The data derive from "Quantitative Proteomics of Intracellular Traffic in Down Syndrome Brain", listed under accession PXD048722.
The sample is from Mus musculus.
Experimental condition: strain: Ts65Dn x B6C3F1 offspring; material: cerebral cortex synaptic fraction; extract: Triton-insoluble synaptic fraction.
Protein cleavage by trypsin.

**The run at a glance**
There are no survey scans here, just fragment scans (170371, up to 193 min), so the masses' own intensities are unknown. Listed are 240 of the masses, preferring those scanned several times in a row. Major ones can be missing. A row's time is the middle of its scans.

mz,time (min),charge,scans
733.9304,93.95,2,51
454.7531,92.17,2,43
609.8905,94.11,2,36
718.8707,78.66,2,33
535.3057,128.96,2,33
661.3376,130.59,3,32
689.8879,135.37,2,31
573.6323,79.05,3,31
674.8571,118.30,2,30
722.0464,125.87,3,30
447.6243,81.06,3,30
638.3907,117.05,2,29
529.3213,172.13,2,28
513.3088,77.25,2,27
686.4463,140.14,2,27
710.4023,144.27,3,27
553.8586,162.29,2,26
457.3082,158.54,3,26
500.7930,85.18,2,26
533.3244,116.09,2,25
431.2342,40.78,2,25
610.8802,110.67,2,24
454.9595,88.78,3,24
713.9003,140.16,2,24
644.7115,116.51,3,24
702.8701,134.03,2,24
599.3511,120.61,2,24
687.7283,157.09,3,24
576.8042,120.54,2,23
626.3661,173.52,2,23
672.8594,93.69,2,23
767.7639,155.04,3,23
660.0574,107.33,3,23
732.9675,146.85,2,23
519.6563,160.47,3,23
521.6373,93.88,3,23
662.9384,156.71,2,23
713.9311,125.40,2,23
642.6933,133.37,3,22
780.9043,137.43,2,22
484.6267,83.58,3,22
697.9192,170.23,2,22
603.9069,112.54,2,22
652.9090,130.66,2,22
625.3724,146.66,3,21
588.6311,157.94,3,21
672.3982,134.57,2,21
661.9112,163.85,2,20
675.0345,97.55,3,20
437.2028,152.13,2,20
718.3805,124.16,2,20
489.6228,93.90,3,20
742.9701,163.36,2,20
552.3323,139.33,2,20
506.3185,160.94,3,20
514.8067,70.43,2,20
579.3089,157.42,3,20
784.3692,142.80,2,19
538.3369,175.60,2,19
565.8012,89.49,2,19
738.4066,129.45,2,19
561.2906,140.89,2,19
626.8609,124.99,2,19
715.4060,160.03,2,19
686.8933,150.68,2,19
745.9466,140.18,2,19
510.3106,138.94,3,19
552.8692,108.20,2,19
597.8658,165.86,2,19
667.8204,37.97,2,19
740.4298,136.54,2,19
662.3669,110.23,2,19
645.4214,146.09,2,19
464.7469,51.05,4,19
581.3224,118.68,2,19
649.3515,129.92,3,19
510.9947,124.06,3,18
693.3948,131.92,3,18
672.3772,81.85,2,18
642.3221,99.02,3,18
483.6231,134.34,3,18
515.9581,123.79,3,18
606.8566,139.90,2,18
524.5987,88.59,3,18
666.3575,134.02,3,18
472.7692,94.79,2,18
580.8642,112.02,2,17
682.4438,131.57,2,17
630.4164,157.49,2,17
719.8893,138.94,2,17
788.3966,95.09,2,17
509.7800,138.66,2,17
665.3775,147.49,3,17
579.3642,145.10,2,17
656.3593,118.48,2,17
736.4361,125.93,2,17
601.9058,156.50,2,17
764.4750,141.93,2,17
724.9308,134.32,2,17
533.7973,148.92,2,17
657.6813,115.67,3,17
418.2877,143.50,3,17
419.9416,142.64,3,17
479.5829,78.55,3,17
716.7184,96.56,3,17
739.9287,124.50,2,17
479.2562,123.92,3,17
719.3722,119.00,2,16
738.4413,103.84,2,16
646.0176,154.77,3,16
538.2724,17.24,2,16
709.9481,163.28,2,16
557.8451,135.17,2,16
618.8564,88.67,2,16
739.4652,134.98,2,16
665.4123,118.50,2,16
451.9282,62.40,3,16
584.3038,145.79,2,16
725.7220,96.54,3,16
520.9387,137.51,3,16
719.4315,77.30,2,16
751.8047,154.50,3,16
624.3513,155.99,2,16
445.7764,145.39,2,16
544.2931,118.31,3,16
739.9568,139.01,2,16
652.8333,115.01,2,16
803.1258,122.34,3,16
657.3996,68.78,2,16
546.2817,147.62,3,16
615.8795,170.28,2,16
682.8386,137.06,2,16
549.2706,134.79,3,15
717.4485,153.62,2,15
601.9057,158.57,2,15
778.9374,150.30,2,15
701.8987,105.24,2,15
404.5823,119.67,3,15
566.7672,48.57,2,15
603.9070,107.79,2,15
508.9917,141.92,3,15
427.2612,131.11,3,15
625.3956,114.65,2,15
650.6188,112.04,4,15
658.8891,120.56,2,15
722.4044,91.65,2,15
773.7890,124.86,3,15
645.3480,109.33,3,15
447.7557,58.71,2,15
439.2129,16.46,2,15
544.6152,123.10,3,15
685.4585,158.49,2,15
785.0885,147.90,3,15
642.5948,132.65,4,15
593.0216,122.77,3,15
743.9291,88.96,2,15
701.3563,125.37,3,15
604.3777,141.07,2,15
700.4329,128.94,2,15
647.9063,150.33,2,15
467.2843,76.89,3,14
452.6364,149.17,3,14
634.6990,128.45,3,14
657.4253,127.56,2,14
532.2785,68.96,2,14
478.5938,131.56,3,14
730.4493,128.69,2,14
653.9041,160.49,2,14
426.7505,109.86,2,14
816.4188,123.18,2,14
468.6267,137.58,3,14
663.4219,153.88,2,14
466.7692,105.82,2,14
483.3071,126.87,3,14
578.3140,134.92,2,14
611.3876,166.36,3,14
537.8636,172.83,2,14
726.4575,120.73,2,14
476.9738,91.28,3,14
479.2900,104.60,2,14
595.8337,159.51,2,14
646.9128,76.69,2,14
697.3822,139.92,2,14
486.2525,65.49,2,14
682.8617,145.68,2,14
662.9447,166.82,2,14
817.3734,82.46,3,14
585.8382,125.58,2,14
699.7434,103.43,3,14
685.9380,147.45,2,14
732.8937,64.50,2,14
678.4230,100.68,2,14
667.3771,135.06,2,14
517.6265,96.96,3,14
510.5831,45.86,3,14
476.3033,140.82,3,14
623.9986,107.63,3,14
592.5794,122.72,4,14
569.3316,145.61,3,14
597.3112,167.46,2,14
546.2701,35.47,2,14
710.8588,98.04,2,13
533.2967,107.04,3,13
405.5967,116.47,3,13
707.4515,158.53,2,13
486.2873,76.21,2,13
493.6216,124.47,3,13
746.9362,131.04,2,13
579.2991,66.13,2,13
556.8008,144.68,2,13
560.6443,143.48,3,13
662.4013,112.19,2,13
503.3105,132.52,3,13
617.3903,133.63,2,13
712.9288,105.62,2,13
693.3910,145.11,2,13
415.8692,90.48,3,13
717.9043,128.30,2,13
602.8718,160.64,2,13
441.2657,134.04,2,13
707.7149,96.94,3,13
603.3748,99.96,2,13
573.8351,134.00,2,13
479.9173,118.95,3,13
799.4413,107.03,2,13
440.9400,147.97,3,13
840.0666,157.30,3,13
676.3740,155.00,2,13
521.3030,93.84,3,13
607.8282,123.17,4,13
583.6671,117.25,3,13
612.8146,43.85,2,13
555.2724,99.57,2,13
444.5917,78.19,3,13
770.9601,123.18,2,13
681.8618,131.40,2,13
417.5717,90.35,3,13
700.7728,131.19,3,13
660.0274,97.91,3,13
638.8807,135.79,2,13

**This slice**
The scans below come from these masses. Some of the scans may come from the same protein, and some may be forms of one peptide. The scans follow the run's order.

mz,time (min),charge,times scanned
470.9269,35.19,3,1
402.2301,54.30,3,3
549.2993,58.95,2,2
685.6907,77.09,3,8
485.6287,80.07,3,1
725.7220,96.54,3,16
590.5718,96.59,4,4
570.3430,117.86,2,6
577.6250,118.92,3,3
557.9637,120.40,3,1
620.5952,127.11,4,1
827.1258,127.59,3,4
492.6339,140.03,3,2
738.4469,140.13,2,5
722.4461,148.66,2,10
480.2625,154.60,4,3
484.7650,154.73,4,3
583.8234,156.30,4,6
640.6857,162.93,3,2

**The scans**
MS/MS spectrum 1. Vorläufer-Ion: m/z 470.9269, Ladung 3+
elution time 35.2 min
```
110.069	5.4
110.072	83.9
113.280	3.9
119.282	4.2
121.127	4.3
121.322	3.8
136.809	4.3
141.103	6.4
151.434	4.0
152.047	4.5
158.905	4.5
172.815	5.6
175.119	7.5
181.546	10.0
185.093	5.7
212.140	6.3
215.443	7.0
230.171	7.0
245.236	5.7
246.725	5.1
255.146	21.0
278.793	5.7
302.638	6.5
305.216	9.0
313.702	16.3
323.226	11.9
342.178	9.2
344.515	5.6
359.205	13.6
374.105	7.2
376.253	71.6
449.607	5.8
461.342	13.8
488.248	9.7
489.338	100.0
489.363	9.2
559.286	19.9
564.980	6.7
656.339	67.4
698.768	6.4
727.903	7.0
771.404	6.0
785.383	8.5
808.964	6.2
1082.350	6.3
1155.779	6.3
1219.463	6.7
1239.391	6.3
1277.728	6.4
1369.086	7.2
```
Proposed peptides:
1) (tmtpro)-AIHEPAESPR (prob. 99%)
Protein: Protein ZNF365 (Znf365, Q8BG89)
Fragment assignments:
y1 175.119
y3 359.205
y4 488.248
y5 559.286
y6 656.339
y7 785.383
b1 376.253
b2 489.338
b3²⁺ 313.702
y2-NH3 255.146
y3-NH3 342.178
a2 461.342
internal-SP 185.093
imm H 110.072
intact tag 305.216

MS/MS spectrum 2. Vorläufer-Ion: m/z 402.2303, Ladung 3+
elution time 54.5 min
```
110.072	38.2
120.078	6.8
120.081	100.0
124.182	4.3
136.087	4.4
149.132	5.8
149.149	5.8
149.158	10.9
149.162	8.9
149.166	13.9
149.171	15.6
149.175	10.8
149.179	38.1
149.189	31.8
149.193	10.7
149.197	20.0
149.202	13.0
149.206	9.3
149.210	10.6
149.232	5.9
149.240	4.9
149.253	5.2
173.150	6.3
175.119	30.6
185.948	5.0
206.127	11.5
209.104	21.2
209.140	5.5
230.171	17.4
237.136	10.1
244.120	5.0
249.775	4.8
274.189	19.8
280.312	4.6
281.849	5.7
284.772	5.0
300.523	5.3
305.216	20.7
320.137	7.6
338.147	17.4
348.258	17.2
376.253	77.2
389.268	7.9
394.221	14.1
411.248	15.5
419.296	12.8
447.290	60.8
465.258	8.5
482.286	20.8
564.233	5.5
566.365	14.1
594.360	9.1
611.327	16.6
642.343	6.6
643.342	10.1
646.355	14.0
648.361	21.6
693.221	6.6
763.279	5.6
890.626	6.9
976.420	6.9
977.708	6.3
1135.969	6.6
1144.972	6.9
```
Proposed peptides:
1) (tmtpro)-AAFEAHVR (prob. 99%)
Protein: Protein ZNF365 (Znf365, Q8BG89)
Fragment assignments:
y1 175.119
y2 274.189
y3 411.248
y3²⁺ 206.127
y4 482.286
y5 611.327
b1 376.253
b2 447.290
b3 594.360
y3-NH3 394.221
y4-NH3 465.258
a1 348.258
a2 419.296
a3 566.365
internal-AH 209.104
internal-HV-CO 209.140
internal-HV 237.136
internal-EAH-H2O 320.137
internal-EAH 338.147
imm H 110.072
imm F 120.081
intact tag 305.216

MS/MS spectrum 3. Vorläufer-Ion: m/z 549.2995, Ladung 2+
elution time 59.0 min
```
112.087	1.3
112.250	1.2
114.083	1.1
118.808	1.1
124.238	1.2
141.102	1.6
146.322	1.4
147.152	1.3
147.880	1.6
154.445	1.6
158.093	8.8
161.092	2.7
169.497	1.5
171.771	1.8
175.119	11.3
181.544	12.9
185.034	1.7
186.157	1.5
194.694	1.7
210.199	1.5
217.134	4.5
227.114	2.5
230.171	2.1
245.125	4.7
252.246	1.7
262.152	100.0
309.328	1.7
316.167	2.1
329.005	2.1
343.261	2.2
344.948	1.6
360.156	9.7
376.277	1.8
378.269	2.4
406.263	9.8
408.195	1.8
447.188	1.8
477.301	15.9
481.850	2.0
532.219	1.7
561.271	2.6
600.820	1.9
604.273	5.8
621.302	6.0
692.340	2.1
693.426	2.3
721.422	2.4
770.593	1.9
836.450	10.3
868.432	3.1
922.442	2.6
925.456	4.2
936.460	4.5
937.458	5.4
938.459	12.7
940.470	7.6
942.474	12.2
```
Proposed peptides:
1) (tmtpro)-TAPFDSR (prob. 95%)
Protein: Cytochrome c oxidase subunit 6B1 (Cox6b1, P56391)
Fragment assignments:
y1 175.119
y2 262.152
y5 621.302
y6 692.340
b1 406.263
b2 477.301
b4 721.422
b5 836.450
y1-NH3 158.093
y2-NH3 245.125
y3-NH3 360.156
y5-NH3 604.273
a1 378.269
a4 693.426
internal-APF 316.167
internal-PFDS 447.188
imm R-NH3 112.087

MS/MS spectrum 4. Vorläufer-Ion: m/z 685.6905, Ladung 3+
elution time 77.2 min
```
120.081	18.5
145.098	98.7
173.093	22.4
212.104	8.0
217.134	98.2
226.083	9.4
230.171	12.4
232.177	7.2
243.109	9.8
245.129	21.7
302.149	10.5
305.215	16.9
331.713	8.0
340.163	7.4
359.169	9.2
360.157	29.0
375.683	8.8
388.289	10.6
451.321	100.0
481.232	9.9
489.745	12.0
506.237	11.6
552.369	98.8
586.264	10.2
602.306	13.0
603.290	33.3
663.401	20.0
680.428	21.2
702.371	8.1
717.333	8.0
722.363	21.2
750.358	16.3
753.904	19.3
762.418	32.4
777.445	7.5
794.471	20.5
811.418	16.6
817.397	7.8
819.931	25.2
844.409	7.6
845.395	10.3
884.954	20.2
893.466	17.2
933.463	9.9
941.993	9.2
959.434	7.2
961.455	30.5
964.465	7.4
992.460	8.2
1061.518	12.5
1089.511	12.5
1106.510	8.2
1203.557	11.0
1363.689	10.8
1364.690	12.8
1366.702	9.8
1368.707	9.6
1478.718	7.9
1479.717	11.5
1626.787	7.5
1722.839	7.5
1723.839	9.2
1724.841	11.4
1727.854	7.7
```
Proposed peptides:
1) TAPFDSRFPNQNQTK(tmtpro) (prob. 99%)
Protein: Cytochrome c oxidase subunit 6B1 (Cox6b1, P56391)
Fragment assignments:
y1 451.321
y2 552.369
y3 680.428
y4 794.471
y10²⁺ 762.418
y11²⁺ 819.931
y12²⁺ 893.466
y13²⁺ 941.993
b2 173.093
y3-NH3 663.401
y3-H2O²⁺ 331.713
y4-NH3 777.445
y10-NH3²⁺ 753.904
y11-NH3²⁺ 811.418
y12-NH3²⁺ 884.954
a2 145.098
internal-PN 212.104
internal-PF-CO 217.134
internal-NQ 243.109
internal-PF 245.129
internal-PNQ 340.163
internal-DSR 359.169
internal-PFD 360.157
internal-FDSR 506.237
internal-PFDSR 603.290
internal-PFDSRF 750.358
imm F 120.081
intact tag 305.215

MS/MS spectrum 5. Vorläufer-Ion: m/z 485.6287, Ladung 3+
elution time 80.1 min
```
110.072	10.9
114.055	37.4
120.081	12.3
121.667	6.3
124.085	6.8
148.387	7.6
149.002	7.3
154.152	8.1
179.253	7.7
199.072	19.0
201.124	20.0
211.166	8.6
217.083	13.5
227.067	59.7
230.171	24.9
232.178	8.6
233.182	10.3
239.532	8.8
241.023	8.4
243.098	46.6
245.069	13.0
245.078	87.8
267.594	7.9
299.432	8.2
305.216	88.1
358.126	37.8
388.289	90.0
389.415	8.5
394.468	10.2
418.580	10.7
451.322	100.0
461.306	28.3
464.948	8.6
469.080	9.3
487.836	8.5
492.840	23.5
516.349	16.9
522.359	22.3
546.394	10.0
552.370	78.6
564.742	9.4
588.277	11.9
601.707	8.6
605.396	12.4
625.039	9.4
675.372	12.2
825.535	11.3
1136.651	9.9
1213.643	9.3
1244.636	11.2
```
Proposed peptides:
1) (ac)-AEDIK(tmtpro)TK(tmtpro) (prob. 99%)
Protein: Cytochrome c oxidase subunit 6B1 (Cox6b1, P56391)
Fragment assignments:
y1 451.322
y2 552.370
y3²⁺ 492.840
b1 114.055
b2 243.098
b3 358.126
intact tag 305.216

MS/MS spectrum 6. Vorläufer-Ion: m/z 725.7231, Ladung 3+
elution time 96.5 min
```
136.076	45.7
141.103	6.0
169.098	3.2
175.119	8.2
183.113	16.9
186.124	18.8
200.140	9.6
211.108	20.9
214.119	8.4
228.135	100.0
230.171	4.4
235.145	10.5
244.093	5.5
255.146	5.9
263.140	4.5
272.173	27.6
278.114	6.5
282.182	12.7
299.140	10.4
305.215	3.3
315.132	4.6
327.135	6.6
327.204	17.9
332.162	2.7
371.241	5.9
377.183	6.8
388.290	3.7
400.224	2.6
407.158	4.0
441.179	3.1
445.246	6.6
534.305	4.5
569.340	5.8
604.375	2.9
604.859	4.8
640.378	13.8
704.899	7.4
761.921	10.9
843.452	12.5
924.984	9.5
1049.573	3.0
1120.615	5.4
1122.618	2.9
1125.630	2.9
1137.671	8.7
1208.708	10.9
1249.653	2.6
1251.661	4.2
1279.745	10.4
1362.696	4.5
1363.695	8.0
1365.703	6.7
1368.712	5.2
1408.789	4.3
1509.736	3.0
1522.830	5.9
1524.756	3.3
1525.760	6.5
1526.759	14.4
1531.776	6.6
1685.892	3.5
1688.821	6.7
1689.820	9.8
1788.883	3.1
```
Proposed peptides:
1) INVYYNEAAGNK(tmtpro)YVPR (prob. 99%)
Protein: Tubulin beta-2A chain (Tubb2a, Q7TMM9)
Fragment assignments:
y1 175.119
y2 272.173
y3 371.241
y3²⁺ 186.124
y4 534.305
y7 1137.671
y7²⁺ 569.340
y8 1208.708
y8²⁺ 604.859
y9 1279.745
y9²⁺ 640.378
y10 1408.789
y10²⁺ 704.899
y11 1522.830
y11²⁺ 761.921
y12 1685.892
y12²⁺ 843.452
y13²⁺ 924.984
b2 228.135
b3 327.204
y2-NH3 255.146
b2-NH3 211.108
a2 200.140
internal-NV 214.119
internal-VY-CO 235.145
internal-NE 244.093
internal-VY 263.140
internal-YN 278.114
internal-YY-CO 299.140
internal-NEA 315.132
internal-YY 327.135
internal-NVY 377.183
internal-YNE 407.158
internal-YYN 441.179
internal-GNK(tmtpro) 604.375
imm Y 136.076
intact tag 305.215

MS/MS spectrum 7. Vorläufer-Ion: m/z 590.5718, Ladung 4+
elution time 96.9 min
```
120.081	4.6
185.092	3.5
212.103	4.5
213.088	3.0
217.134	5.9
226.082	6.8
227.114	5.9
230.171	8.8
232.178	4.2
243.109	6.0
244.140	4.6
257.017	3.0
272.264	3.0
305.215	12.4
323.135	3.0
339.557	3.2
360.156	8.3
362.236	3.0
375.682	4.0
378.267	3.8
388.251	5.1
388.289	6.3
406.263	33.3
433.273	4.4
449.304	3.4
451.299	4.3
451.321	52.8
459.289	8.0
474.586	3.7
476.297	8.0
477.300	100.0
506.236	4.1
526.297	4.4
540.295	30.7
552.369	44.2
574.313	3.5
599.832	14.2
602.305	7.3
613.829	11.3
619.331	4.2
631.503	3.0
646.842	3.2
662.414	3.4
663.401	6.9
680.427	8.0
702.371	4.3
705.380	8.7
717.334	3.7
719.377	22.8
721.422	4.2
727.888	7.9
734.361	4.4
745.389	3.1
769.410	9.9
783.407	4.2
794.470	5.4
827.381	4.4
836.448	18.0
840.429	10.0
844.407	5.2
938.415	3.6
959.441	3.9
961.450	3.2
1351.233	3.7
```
Relative to scan 4, this peptide measures about 304.21 Da heavier. Shared peaks include that scan's y1, y2, y3 and y4. Moved by the same mass: that scan's b2 to 477.300.
Proposed peptides:
1) (tmtpro)-TAPFDSRFPNQNQTK(tmtpro) (prob. 99%)
Protein: Cytochrome c oxidase subunit 6B1 (Cox6b1, P56391)
Fragment assignments:
y1 451.321
y2 552.369
y3 680.427
y4 794.470
b1 406.263
b2 477.300
b4 721.422
b5 836.448
b7²⁺ 540.295
b8²⁺ 613.829
b10²⁺ 719.377
b11²⁺ 783.407
b12²⁺ 840.429
y3-H2O 662.414
y3-NH3 663.401
b2-H2O 459.289
a1 378.267
a2 449.304
internal-PN 212.103
internal-NQ 243.109
internal-SR 244.140
internal-PFD 360.156
internal-FDSR 506.236
imm F 120.081
intact tag 305.215

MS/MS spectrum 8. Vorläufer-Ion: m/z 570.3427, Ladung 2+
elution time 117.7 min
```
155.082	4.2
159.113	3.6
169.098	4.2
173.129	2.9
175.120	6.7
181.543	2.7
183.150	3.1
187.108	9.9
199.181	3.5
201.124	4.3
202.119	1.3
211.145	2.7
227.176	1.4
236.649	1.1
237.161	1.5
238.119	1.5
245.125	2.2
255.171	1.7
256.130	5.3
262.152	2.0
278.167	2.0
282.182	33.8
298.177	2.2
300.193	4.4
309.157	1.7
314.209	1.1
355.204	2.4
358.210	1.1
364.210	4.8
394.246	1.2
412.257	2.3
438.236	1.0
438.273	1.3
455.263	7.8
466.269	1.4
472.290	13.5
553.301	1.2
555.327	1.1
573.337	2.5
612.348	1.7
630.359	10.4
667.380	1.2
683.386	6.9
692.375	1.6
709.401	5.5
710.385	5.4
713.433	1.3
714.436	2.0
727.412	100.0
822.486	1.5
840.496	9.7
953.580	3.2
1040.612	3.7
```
Proposed peptides:
1) VSILPGTPLSR (prob. 99%)
Protein: Calcium-activated potassium channel subunit alpha-1 (Kcnma1, Q08460)
Fragment assignments:
y1 175.120
y2 262.152
y4 472.290
y5 573.337
y6 630.359
y7 727.412
y7²⁺ 364.210
y8 840.496
y9 953.580
y10 1040.612
b2 187.108
b3 300.193
y2-NH3 245.125
y3-NH3 358.210
y4-NH3 455.263
y5-H2O 555.327
y5-H2O²⁺ 278.167
y6-H2O 612.348
y7-H2O 709.401
y7-NH3 710.385
y7-H2O²⁺ 355.204
y8-H2O 822.486
b2-H2O 169.098
b3-H2O 282.182
a2 159.113
internal-PG 155.082
internal-SI-CO 173.129
internal-LP-CO 183.150
internal-IL-CO 199.181
internal-SI 201.124
internal-LP 211.145
internal-IL 227.176
internal-PGT-H2O 238.119
internal-PGT 256.130
internal-PLS 298.177
internal-SIL 314.209
internal-PGTPL 466.269
internal-PGTPLS 553.301

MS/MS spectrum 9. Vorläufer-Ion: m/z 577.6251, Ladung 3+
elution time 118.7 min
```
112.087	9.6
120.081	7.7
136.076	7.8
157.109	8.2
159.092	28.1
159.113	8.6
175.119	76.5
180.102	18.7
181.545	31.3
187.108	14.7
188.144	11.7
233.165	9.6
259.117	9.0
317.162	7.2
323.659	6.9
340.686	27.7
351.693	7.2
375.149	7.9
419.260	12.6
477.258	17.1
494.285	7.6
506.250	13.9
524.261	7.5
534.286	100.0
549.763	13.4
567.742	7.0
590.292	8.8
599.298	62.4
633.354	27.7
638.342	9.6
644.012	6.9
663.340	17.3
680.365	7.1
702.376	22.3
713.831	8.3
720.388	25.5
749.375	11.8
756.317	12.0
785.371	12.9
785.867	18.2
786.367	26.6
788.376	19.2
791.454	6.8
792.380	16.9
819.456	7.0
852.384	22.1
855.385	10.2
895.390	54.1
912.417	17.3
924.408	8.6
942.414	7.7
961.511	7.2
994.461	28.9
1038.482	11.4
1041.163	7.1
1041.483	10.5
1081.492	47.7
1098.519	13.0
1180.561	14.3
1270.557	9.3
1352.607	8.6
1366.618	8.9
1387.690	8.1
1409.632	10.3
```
Proposed peptides:
1) (tmtpro)-GGDVSVCEWYRR (prob. 99%)
Protein: Cytochrome c oxidase subunit 6B1 (Cox6b1, P56391)
Fragment assignments:
y1 175.119
y3 494.285
y4 680.365
y4²⁺ 340.686
y6 912.417
y7²⁺ 506.250
y8 1098.519
y8²⁺ 549.763
y9²⁺ 599.298
b2 419.260
b3 534.286
b4 633.354
b5 720.388
b6 819.456
y1-H2O 157.109
y3-NH3 477.258
y4-NH3 663.340
y5-NH3 792.380
y6-NH3 895.390
y7-NH3 994.461
y8-NH3 1081.492
y9-NH3 1180.561
y9-H2O²⁺ 590.292
y11-NH3 1352.607
b5-H2O 702.376
internal-VS-CO 159.113
internal-VS 187.108
imm R-NH3 112.087
imm Y 136.076
imm W 159.092

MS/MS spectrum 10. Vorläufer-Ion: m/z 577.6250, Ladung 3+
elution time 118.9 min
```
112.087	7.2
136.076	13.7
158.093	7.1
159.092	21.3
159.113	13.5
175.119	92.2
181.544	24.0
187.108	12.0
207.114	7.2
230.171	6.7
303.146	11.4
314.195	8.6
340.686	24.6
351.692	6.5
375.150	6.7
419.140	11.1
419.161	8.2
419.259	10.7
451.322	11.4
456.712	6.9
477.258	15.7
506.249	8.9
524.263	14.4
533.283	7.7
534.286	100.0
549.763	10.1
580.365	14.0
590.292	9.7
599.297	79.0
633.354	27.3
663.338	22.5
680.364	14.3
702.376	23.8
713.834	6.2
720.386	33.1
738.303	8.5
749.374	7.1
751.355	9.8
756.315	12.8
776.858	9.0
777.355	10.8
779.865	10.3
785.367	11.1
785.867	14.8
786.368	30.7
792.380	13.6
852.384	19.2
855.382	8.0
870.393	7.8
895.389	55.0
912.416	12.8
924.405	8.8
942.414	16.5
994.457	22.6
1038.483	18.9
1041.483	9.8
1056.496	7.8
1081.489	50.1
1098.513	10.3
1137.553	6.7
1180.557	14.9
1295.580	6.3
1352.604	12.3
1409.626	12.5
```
Same precursor as scan 9 and at about the same time. Shared peaks include that scan's y1, y4, y4²⁺, y6, y7²⁺, y8, y8²⁺ and y9²⁺.
Proposed peptides:
1) (tmtpro)-GGDVSVCEWYRR (prob. 99%)
Protein: Cytochrome c oxidase subunit 6B1 (Cox6b1, P56391)
Fragment assignments:
y1 175.119
y4 680.364
y4²⁺ 340.686
y6 912.416
y6²⁺ 456.712
y7²⁺ 506.249
y8 1098.513
y8²⁺ 549.763
y9²⁺ 599.297
b2 419.259
b3 534.286
b4 633.354
b5 720.386
y1-NH3 158.093
y2-NH3 314.195
y3-NH3 477.258
y4-NH3 663.338
y5-NH3 792.380
y6-NH3 895.389
y7-NH3 994.457
y8-NH3 1081.489
y9-NH3 1180.557
y9-H2O²⁺ 590.292
y10-NH3 1295.580
y11-NH3 1352.604
b5-H2O 702.376
internal-VS-CO 159.113
internal-VS 187.108
internal-CEW 419.140
internal-SVCE 419.161
imm R-NH3 112.087
imm Y 136.076
imm W 159.092

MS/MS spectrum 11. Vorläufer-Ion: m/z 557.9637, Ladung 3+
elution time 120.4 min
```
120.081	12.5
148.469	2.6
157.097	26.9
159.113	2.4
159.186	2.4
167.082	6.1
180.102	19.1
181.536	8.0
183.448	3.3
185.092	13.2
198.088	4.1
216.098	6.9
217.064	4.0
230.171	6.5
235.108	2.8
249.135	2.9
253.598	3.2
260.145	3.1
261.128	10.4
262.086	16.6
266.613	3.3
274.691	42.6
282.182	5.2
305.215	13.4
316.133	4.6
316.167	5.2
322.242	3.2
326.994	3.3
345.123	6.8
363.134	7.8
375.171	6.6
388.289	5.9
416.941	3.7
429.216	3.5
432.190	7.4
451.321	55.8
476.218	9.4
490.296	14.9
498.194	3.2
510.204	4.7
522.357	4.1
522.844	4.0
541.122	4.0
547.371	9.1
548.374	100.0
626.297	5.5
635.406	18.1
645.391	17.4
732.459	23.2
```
Proposed peptides:
1) IM(ox)NTFSVMPSPK(tmtpro) (prob. 99%)
Protein: Tubulin beta-2A chain (Tubb2a, Q7TMM9) (or a close relative)
Fragment assignments:
y1 451.321
y2 548.374
y2²⁺ 274.691
y3 635.406
y4 732.459
b2 261.128
b3 375.171
b4 476.218
internal-PS-CO 157.097
internal-PS-H2O 167.082
internal-PS 185.092
internal-NT-H2O 198.088
internal-NT 216.098
internal-FS 235.108
internal-M(ox)N 262.086
internal-MPS 316.133
internal-M(ox)NT-H2O 345.123
internal-M(ox)NT 363.134
internal-M(ox)NTF 510.204
imm F 120.081
intact tag 305.215

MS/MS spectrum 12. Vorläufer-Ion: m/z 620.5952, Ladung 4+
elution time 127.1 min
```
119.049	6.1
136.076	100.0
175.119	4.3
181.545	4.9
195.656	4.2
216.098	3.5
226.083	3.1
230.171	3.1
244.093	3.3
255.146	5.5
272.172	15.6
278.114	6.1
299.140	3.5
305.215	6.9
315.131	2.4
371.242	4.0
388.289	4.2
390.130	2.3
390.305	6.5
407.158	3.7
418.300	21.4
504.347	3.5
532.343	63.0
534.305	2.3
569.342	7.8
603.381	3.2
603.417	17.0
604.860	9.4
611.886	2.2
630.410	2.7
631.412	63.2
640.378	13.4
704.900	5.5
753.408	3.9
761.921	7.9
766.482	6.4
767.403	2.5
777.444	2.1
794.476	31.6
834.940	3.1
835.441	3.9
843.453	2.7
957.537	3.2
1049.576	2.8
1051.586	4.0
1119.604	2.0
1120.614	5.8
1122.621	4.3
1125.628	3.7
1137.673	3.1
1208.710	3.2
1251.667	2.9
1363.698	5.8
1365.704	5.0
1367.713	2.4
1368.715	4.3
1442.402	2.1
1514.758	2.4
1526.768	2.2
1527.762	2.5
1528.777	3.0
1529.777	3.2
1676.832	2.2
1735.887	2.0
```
Relative to scan 6, the neutral mass is about 304.20 Da heavier. Shared peaks include that scan's y7, y7²⁺, y8, y8²⁺, y9²⁺, y10²⁺, y11²⁺ and y12²⁺. Moved by the same mass: that scan's b2 to 532.343, b3 to 631.412.
Proposed peptides:
1) (tmtpro)-INVYYNEAAGNK(tmtpro)YVPR (prob. 99%)
Protein: Tubulin beta-2A chain (Tubb2a, Q7TMM9)
Fragment assignments:
y1 175.119
y2 272.172
y3 371.242
y4 534.305
y7 1137.673
y7²⁺ 569.342
y8 1208.710
y8²⁺ 604.860
y9²⁺ 640.378
y10²⁺ 704.900
y11²⁺ 761.921
y12²⁺ 843.453
b1 418.300
b2 532.343
b3 631.412
b4 794.476
b5 957.537
y2-NH3 255.146
y11-NH3²⁺ 753.408
y12-NH3²⁺ 834.940
b4-NH3 777.444
a1 390.305
a2 504.347
a3 603.417
a4 766.482
internal-NE-CO 216.098
internal-NE-H2O 226.083
internal-NE 244.093
internal-YN 278.114
internal-NEA 315.131
internal-YNE 407.158
imm Y 136.076
intact tag 305.215
y12-NH3²⁺ isotope 835.441

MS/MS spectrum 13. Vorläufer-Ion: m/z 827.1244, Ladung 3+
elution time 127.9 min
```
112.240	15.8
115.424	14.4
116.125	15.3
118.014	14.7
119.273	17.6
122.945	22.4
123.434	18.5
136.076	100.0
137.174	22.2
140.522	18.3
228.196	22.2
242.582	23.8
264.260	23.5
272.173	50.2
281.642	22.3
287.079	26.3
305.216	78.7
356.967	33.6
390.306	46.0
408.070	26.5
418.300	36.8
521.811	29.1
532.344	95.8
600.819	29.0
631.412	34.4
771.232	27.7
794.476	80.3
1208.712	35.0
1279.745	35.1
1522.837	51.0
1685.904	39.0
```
Same neutral mass as scan 12, in a different charge state. Shared peaks include that scan's b1, b2, b3, b4, y2 and y8.
Proposed peptides:
1) (tmtpro)-INVYYNEAAGNK(tmtpro)YVPR (prob. 99%)
Protein: Tubulin beta-2A chain (Tubb2a, Q7TMM9)
Fragment assignments:
y2 272.173
y8 1208.712
y9 1279.745
y11 1522.837
y12 1685.904
b1 418.300
b2 532.344
b3 631.412
b4 794.476
a1 390.306
imm Y 136.076
intact tag 305.216

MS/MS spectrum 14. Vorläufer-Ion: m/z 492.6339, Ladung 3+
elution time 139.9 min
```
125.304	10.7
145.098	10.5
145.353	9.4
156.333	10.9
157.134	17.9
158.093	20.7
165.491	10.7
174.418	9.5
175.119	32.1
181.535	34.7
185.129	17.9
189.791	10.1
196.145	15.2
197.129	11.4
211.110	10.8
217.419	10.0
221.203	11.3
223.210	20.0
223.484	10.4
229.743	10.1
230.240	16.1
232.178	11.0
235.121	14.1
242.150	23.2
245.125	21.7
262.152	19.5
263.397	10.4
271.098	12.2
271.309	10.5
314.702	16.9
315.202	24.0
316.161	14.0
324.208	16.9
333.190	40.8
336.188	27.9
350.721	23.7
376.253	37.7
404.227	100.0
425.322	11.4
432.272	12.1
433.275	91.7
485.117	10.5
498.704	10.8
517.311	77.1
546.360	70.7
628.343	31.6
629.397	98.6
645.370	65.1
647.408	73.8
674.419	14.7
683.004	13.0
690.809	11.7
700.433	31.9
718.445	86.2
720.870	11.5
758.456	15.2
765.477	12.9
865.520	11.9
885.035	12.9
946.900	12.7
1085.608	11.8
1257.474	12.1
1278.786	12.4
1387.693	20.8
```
Proposed peptides:
1) (tmtpro)-AGLTALQLAASR (prob. 99%)
Protein: Ankyrin repeat domain-containing protein 63 (Ankrd63, A2ARS0)
Fragment assignments:
y1 175.119
y2 262.152
y3 333.190
y4 404.227
y5 517.311
y6 645.370
y7 758.456
b1 376.253
b2 433.275
b3 546.360
b4 647.408
b5 718.445
y1-NH3 158.093
y2-NH3 245.125
y3-NH3 316.161
y6-NH3 628.343
b4-H2O 629.397
b5-H2O 700.433
internal-AL-CO 157.134
internal-AL 185.129
internal-LQ 242.150

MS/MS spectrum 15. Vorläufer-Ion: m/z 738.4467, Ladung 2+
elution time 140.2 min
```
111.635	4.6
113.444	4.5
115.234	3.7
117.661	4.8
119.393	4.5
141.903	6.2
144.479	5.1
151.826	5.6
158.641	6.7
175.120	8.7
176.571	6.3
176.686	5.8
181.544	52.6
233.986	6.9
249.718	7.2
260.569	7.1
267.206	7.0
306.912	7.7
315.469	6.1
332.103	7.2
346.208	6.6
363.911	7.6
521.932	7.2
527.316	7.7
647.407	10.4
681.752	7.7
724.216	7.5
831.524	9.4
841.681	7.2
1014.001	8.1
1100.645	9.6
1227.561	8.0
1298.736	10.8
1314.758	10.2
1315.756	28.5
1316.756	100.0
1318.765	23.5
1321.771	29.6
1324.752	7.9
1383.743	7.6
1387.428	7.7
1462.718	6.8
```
Proposed peptides:
1) (tmtpro)-AGLTALQLAASR (prob. 90%)
Protein: Ankyrin repeat domain-containing protein 63 (Ankrd63, A2ARS0)
Fragment assignments:
y1 175.120
y11 1100.645
b4 647.407
b6 831.524

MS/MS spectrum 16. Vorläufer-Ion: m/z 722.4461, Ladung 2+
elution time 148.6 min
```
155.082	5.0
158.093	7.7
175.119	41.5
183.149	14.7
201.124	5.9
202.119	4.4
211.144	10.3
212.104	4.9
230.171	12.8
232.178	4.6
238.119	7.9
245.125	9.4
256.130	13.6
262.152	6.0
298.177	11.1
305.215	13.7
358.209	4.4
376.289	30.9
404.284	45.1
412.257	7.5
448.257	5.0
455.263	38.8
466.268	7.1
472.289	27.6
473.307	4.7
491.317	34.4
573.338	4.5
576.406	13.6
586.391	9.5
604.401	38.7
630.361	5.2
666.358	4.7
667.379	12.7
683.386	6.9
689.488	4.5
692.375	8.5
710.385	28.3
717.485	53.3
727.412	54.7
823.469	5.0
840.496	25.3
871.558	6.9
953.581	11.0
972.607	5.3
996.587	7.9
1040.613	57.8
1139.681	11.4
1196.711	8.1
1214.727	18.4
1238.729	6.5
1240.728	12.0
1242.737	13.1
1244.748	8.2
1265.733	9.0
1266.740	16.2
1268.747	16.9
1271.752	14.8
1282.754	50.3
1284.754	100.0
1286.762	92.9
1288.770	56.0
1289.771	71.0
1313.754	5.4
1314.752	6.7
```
Relative to scan 8, the neutral mass is about 304.21 Da heavier. The peaks in common include scan 8's y2, y4, y5, y6, y7, y8, y9 and y10. Moved by the same mass: that scan's b2 to 491.317, b3 to 604.401.
Proposed peptides:
1) (tmtpro)-VSILPGTPLSR (prob. 99%)
Protein: Calcium-activated potassium channel subunit alpha-1 (Kcnma1, Q08460)
Fragment assignments:
y1 175.119
y2 262.152
y4 472.289
y5 573.338
y6 630.361
y7 727.412
y8 840.496
y9 953.581
y10 1040.613
b1 404.284
b2 491.317
b3 604.401
b4 717.485
b6 871.558
b7 972.607
y1-NH3 158.093
y2-NH3 245.125
y3-NH3 358.209
y4-NH3 455.263
y7-NH3 710.385
y8-NH3 823.469
b2-H2O 473.307
b3-H2O 586.391
a1 376.289
a3 576.406
a4 689.488
internal-PG 155.082
internal-LP-CO 183.149
internal-SI 201.124
internal-LP 211.144
internal-PGT-H2O 238.119
internal-PGT 256.130
internal-PLS 298.177
internal-PGTPL 466.268
intact tag 305.215

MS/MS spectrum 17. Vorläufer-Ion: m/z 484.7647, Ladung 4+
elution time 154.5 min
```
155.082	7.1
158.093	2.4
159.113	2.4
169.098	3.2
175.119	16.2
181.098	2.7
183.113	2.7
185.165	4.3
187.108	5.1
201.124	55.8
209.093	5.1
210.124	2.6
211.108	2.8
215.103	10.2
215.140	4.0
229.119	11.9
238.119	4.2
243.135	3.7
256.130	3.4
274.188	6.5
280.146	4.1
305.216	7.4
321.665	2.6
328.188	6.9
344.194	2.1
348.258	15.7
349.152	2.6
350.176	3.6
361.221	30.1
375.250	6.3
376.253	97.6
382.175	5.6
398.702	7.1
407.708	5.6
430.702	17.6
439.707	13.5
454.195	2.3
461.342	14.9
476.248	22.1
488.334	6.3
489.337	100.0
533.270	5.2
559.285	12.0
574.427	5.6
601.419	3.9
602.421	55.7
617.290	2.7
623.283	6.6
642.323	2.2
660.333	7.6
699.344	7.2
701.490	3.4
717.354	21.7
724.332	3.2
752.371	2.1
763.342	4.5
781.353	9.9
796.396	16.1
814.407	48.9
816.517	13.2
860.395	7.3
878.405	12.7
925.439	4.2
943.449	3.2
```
Proposed peptides:
1) (tmtpro)-AILVDLEPGTM(ox)DSVR (prob. 99%)
Protein: Tubulin beta-2A chain (Tubb2a, Q7TMM9) (or a close relative)
Fragment assignments:
y1 175.119
y2 274.188
y3 361.221
y4 476.248
y5 623.283
y6 724.332
y7 781.353
y8 878.405
y8²⁺ 439.707
b1 376.253
b2 489.337
b3 602.421
b4 701.490
b5 816.517
y1-NH3 158.093
y3-NH3 344.194
y5-CH4SO 559.285
y6-CH4SO 660.333
y7-CH4SO 717.354
y7-H2O 763.342
y7-H2O²⁺ 382.175
y8-CH4SO 814.407
y8-H2O 860.395
y8-CH4SO²⁺ 407.708
y8-H2O²⁺ 430.702
y9-CH4SO 943.449
a1 348.258
a2 461.342
a3 574.427
internal-PG 155.082
internal-SV-CO 159.113
internal-SV-H2O 169.098
internal-SV 187.108
internal-DL-CO 201.124
internal-VD 215.103
internal-LE-CO 215.140
internal-DL 229.119
internal-PGT-H2O 238.119
internal-LE 243.135
internal-PGT 256.130
internal-LVD 328.188
intact tag 305.216

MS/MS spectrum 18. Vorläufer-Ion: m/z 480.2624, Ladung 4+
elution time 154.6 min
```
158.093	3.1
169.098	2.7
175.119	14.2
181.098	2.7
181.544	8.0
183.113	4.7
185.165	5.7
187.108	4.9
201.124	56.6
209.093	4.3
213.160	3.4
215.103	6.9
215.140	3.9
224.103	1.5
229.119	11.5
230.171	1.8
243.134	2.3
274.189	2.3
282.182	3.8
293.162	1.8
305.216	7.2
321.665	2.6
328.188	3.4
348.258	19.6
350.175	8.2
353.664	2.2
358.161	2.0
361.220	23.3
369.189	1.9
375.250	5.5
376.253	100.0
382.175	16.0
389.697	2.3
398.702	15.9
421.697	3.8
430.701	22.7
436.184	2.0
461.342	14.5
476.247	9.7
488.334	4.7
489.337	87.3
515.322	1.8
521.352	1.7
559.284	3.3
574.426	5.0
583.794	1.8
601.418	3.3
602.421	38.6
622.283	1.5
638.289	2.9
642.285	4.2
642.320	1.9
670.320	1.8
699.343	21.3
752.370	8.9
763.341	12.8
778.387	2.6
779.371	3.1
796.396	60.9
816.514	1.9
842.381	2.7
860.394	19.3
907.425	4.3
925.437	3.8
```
Against scan 17, the neutral mass is about 18.01 Da lighter. The peaks in common include that scan's b1, b2, b3, b5, y1, y2, y3 and y4. Moved by the same mass, divided by the ion's charge: scan 17's y7 to 763.341, y8 to 860.394, y8²⁺ to 430.701.
Proposed peptides:
1) (tmtpro)-AILVDLEPGT(-h2o)M(ox)DSVR (prob. 90%)
Protein: Tubulin beta-2A chain (Tubb2a, Q7TMM9) (or a close relative)
Fragment assignments:
y1 175.119
y2 274.189
y3 361.220
y4 476.247
y6²⁺ 353.664
y7 763.341
y7²⁺ 382.175
y8 860.394
y8²⁺ 430.701
b1 376.253
b2 489.337
b3 602.421
b5 816.514
y1-NH3 158.093
y5-CH4SO 559.284
y6-CH4SO 642.320
y6-CH4SO²⁺ 321.665
y7-CH4SO 699.343
y7-CH4SO²⁺ 350.175
y8-CH4SO 796.396
y8-H2O 842.381
y8-CH4SO²⁺ 398.702
y8-H2O²⁺ 421.697
y9-CH4SO 925.437
a1 348.258
a2 461.342
a3 574.426
internal-SV-H2O 169.098
internal-LV-CO 185.165
internal-SV 187.108
internal-DL-CO 201.124
internal-LV 213.160
internal-VD 215.103
internal-LE-CO 215.140
internal-DL 229.119
internal-LE 243.134
internal-LVD 328.188
internal-DLE 358.161
intact tag 305.216

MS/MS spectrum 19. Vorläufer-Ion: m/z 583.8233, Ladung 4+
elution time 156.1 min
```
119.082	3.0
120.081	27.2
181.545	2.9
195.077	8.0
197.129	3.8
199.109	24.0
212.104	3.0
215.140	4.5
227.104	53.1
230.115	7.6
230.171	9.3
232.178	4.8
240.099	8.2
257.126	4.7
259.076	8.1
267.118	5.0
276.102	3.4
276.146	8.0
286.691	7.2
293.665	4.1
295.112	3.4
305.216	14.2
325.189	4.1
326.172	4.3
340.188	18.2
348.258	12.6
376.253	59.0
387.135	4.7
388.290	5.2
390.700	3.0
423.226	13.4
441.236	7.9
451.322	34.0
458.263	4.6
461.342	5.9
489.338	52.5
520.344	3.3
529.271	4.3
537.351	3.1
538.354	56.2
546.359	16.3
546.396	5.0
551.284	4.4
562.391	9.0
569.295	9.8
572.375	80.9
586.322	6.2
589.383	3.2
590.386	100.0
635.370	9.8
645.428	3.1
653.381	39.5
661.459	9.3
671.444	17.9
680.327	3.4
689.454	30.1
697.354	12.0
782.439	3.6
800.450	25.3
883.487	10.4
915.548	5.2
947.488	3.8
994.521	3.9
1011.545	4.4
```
Proposed peptides:
1) (tmtpro)-ALTVPELTQQM(ox)FDSK(tmtpro) (prob. 99%)
Protein: Tubulin beta-2A chain (Tubb2a, Q7TMM9) (or a close relative)
Fragment assignments:
y1 451.322
y2 538.354
y3 653.381
y4 800.450
y5 947.488
b1 376.253
b2 489.338
b3 590.386
b4 689.454
b6 915.548
y2-H2O 520.344
y3-H2O 635.370
y4-H2O 782.439
y5-CH4SO 883.487
y6-CH4SO 1011.545
y6-H2O²⁺ 529.271
b3-H2O 572.375
b4-H2O 671.444
a1 348.258
a2 461.342
a3 562.391
a4 661.459
internal-VP 197.129
internal-PE-CO 199.109
internal-TQ-H2O 212.104
internal-LT 215.140
internal-PE 227.104
internal-TQ 230.115
internal-QQ 257.126
internal-M(ox)F-CO 267.118
internal-QM(ox) 276.102
internal-M(ox)F 295.112
internal-VPE 326.172
internal-PEL 340.188
internal-PELT 441.236
internal-PELTQ 569.295
internal-PELTQQ 697.354
imm F 120.081
intact tag 305.216

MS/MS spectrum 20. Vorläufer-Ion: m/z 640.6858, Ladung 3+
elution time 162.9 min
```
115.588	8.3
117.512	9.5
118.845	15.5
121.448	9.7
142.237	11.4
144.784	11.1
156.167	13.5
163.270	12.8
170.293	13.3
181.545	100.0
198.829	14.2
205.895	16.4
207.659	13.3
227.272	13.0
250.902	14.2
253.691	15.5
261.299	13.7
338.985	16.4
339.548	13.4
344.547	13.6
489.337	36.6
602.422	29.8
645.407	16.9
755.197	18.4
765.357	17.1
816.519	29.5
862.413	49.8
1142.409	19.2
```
Compared with scan 17, the neutral mass is about 15.99 Da lighter. Recurring here: scan 17's b2, b3 and b5. Shifted by that mass: that scan's y7 to 765.357, y8 to 862.413.
Proposed peptides:
1) (tmtpro)-AILVDLEPGTMDSVR (prob. 90%)
Protein: Tubulin beta-2A chain (Tubb2a, Q7TMM9) (or a close relative)
Fragment assignments:
y7 765.357
y8 862.413
b2 489.337
b3 602.422
b5 816.519

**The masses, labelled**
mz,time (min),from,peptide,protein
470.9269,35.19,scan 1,(tmtpro)-AIHEPAESPR,Znf365
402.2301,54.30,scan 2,(tmtpro)-AAFEAHVR,Znf365
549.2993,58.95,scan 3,(tmtpro)-TAPFDSR,Cox6b1
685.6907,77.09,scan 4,TAPFDSRFPNQNQTK(tmtpro),Cox6b1
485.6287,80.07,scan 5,(ac)-AEDIK(tmtpro)TK(tmtpro),Cox6b1
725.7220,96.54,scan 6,INVYYNEAAGNK(tmtpro)YVPR,Tubb2a
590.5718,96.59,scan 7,(tmtpro)-TAPFDSRFPNQNQTK(tmtpro),Cox6b1
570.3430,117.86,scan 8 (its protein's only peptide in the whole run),VSILPGTPLSR,Kcnma1 (rests on one peptide)
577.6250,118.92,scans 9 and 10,(tmtpro)-GGDVSVCEWYRR,Cox6b1
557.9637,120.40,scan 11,IM(ox)NTFSVMPSPK(tmtpro),Tubb2a (or a close relative)
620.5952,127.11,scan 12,(tmtpro)-INVYYNEAAGNK(tmtpro)YVPR,Tubb2a
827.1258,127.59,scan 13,(tmtpro)-INVYYNEAAGNK(tmtpro)YVPR,Tubb2a
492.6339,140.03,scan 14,(tmtpro)-AGLTALQLAASR,Ankrd63
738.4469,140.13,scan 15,(tmtpro)-AGLTALQLAASR,Ankrd63
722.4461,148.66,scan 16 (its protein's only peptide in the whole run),(tmtpro)-VSILPGTPLSR,Kcnma1 (rests on one peptide)
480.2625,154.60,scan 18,(tmtpro)-AILVDLEPGT(-h2o)M(ox)DSVR,Tubb2a (or a close relative)
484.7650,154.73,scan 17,(tmtpro)-AILVDLEPGTM(ox)DSVR,Tubb2a (or a close relative)
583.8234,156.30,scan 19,(tmtpro)-ALTVPELTQQM(ox)FDSK(tmtpro),Tubb2a (or a close relative)
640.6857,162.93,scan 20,(tmtpro)-AILVDLEPGTMDSVR,Tubb2a (or a close relative)

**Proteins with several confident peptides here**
- Scans 1 and 2: 2 peptides of Protein ZNF365 (Znf365, Q8BG89). These scans cover residues 156-163 and 363-372 of its 408 residues.
- Scans 3, 4, 5, 7, 9 and 10: 4 peptides of Cytochrome c oxidase subunit 6B1 (Cox6b1, P56391). These scans cover residues 2-8, 14-28 and 48-59 of its 86 residues.
- Scans 6, 11, 12, 13, 17, 18, 19 and 20: 4 peptides of Tubulin beta-2A chain (Tubb2a, Q7TMM9). These scans cover residues 47-77, 163-174 and 283-297 of its 445 residues. 3 of the peptides could also come from a close relative.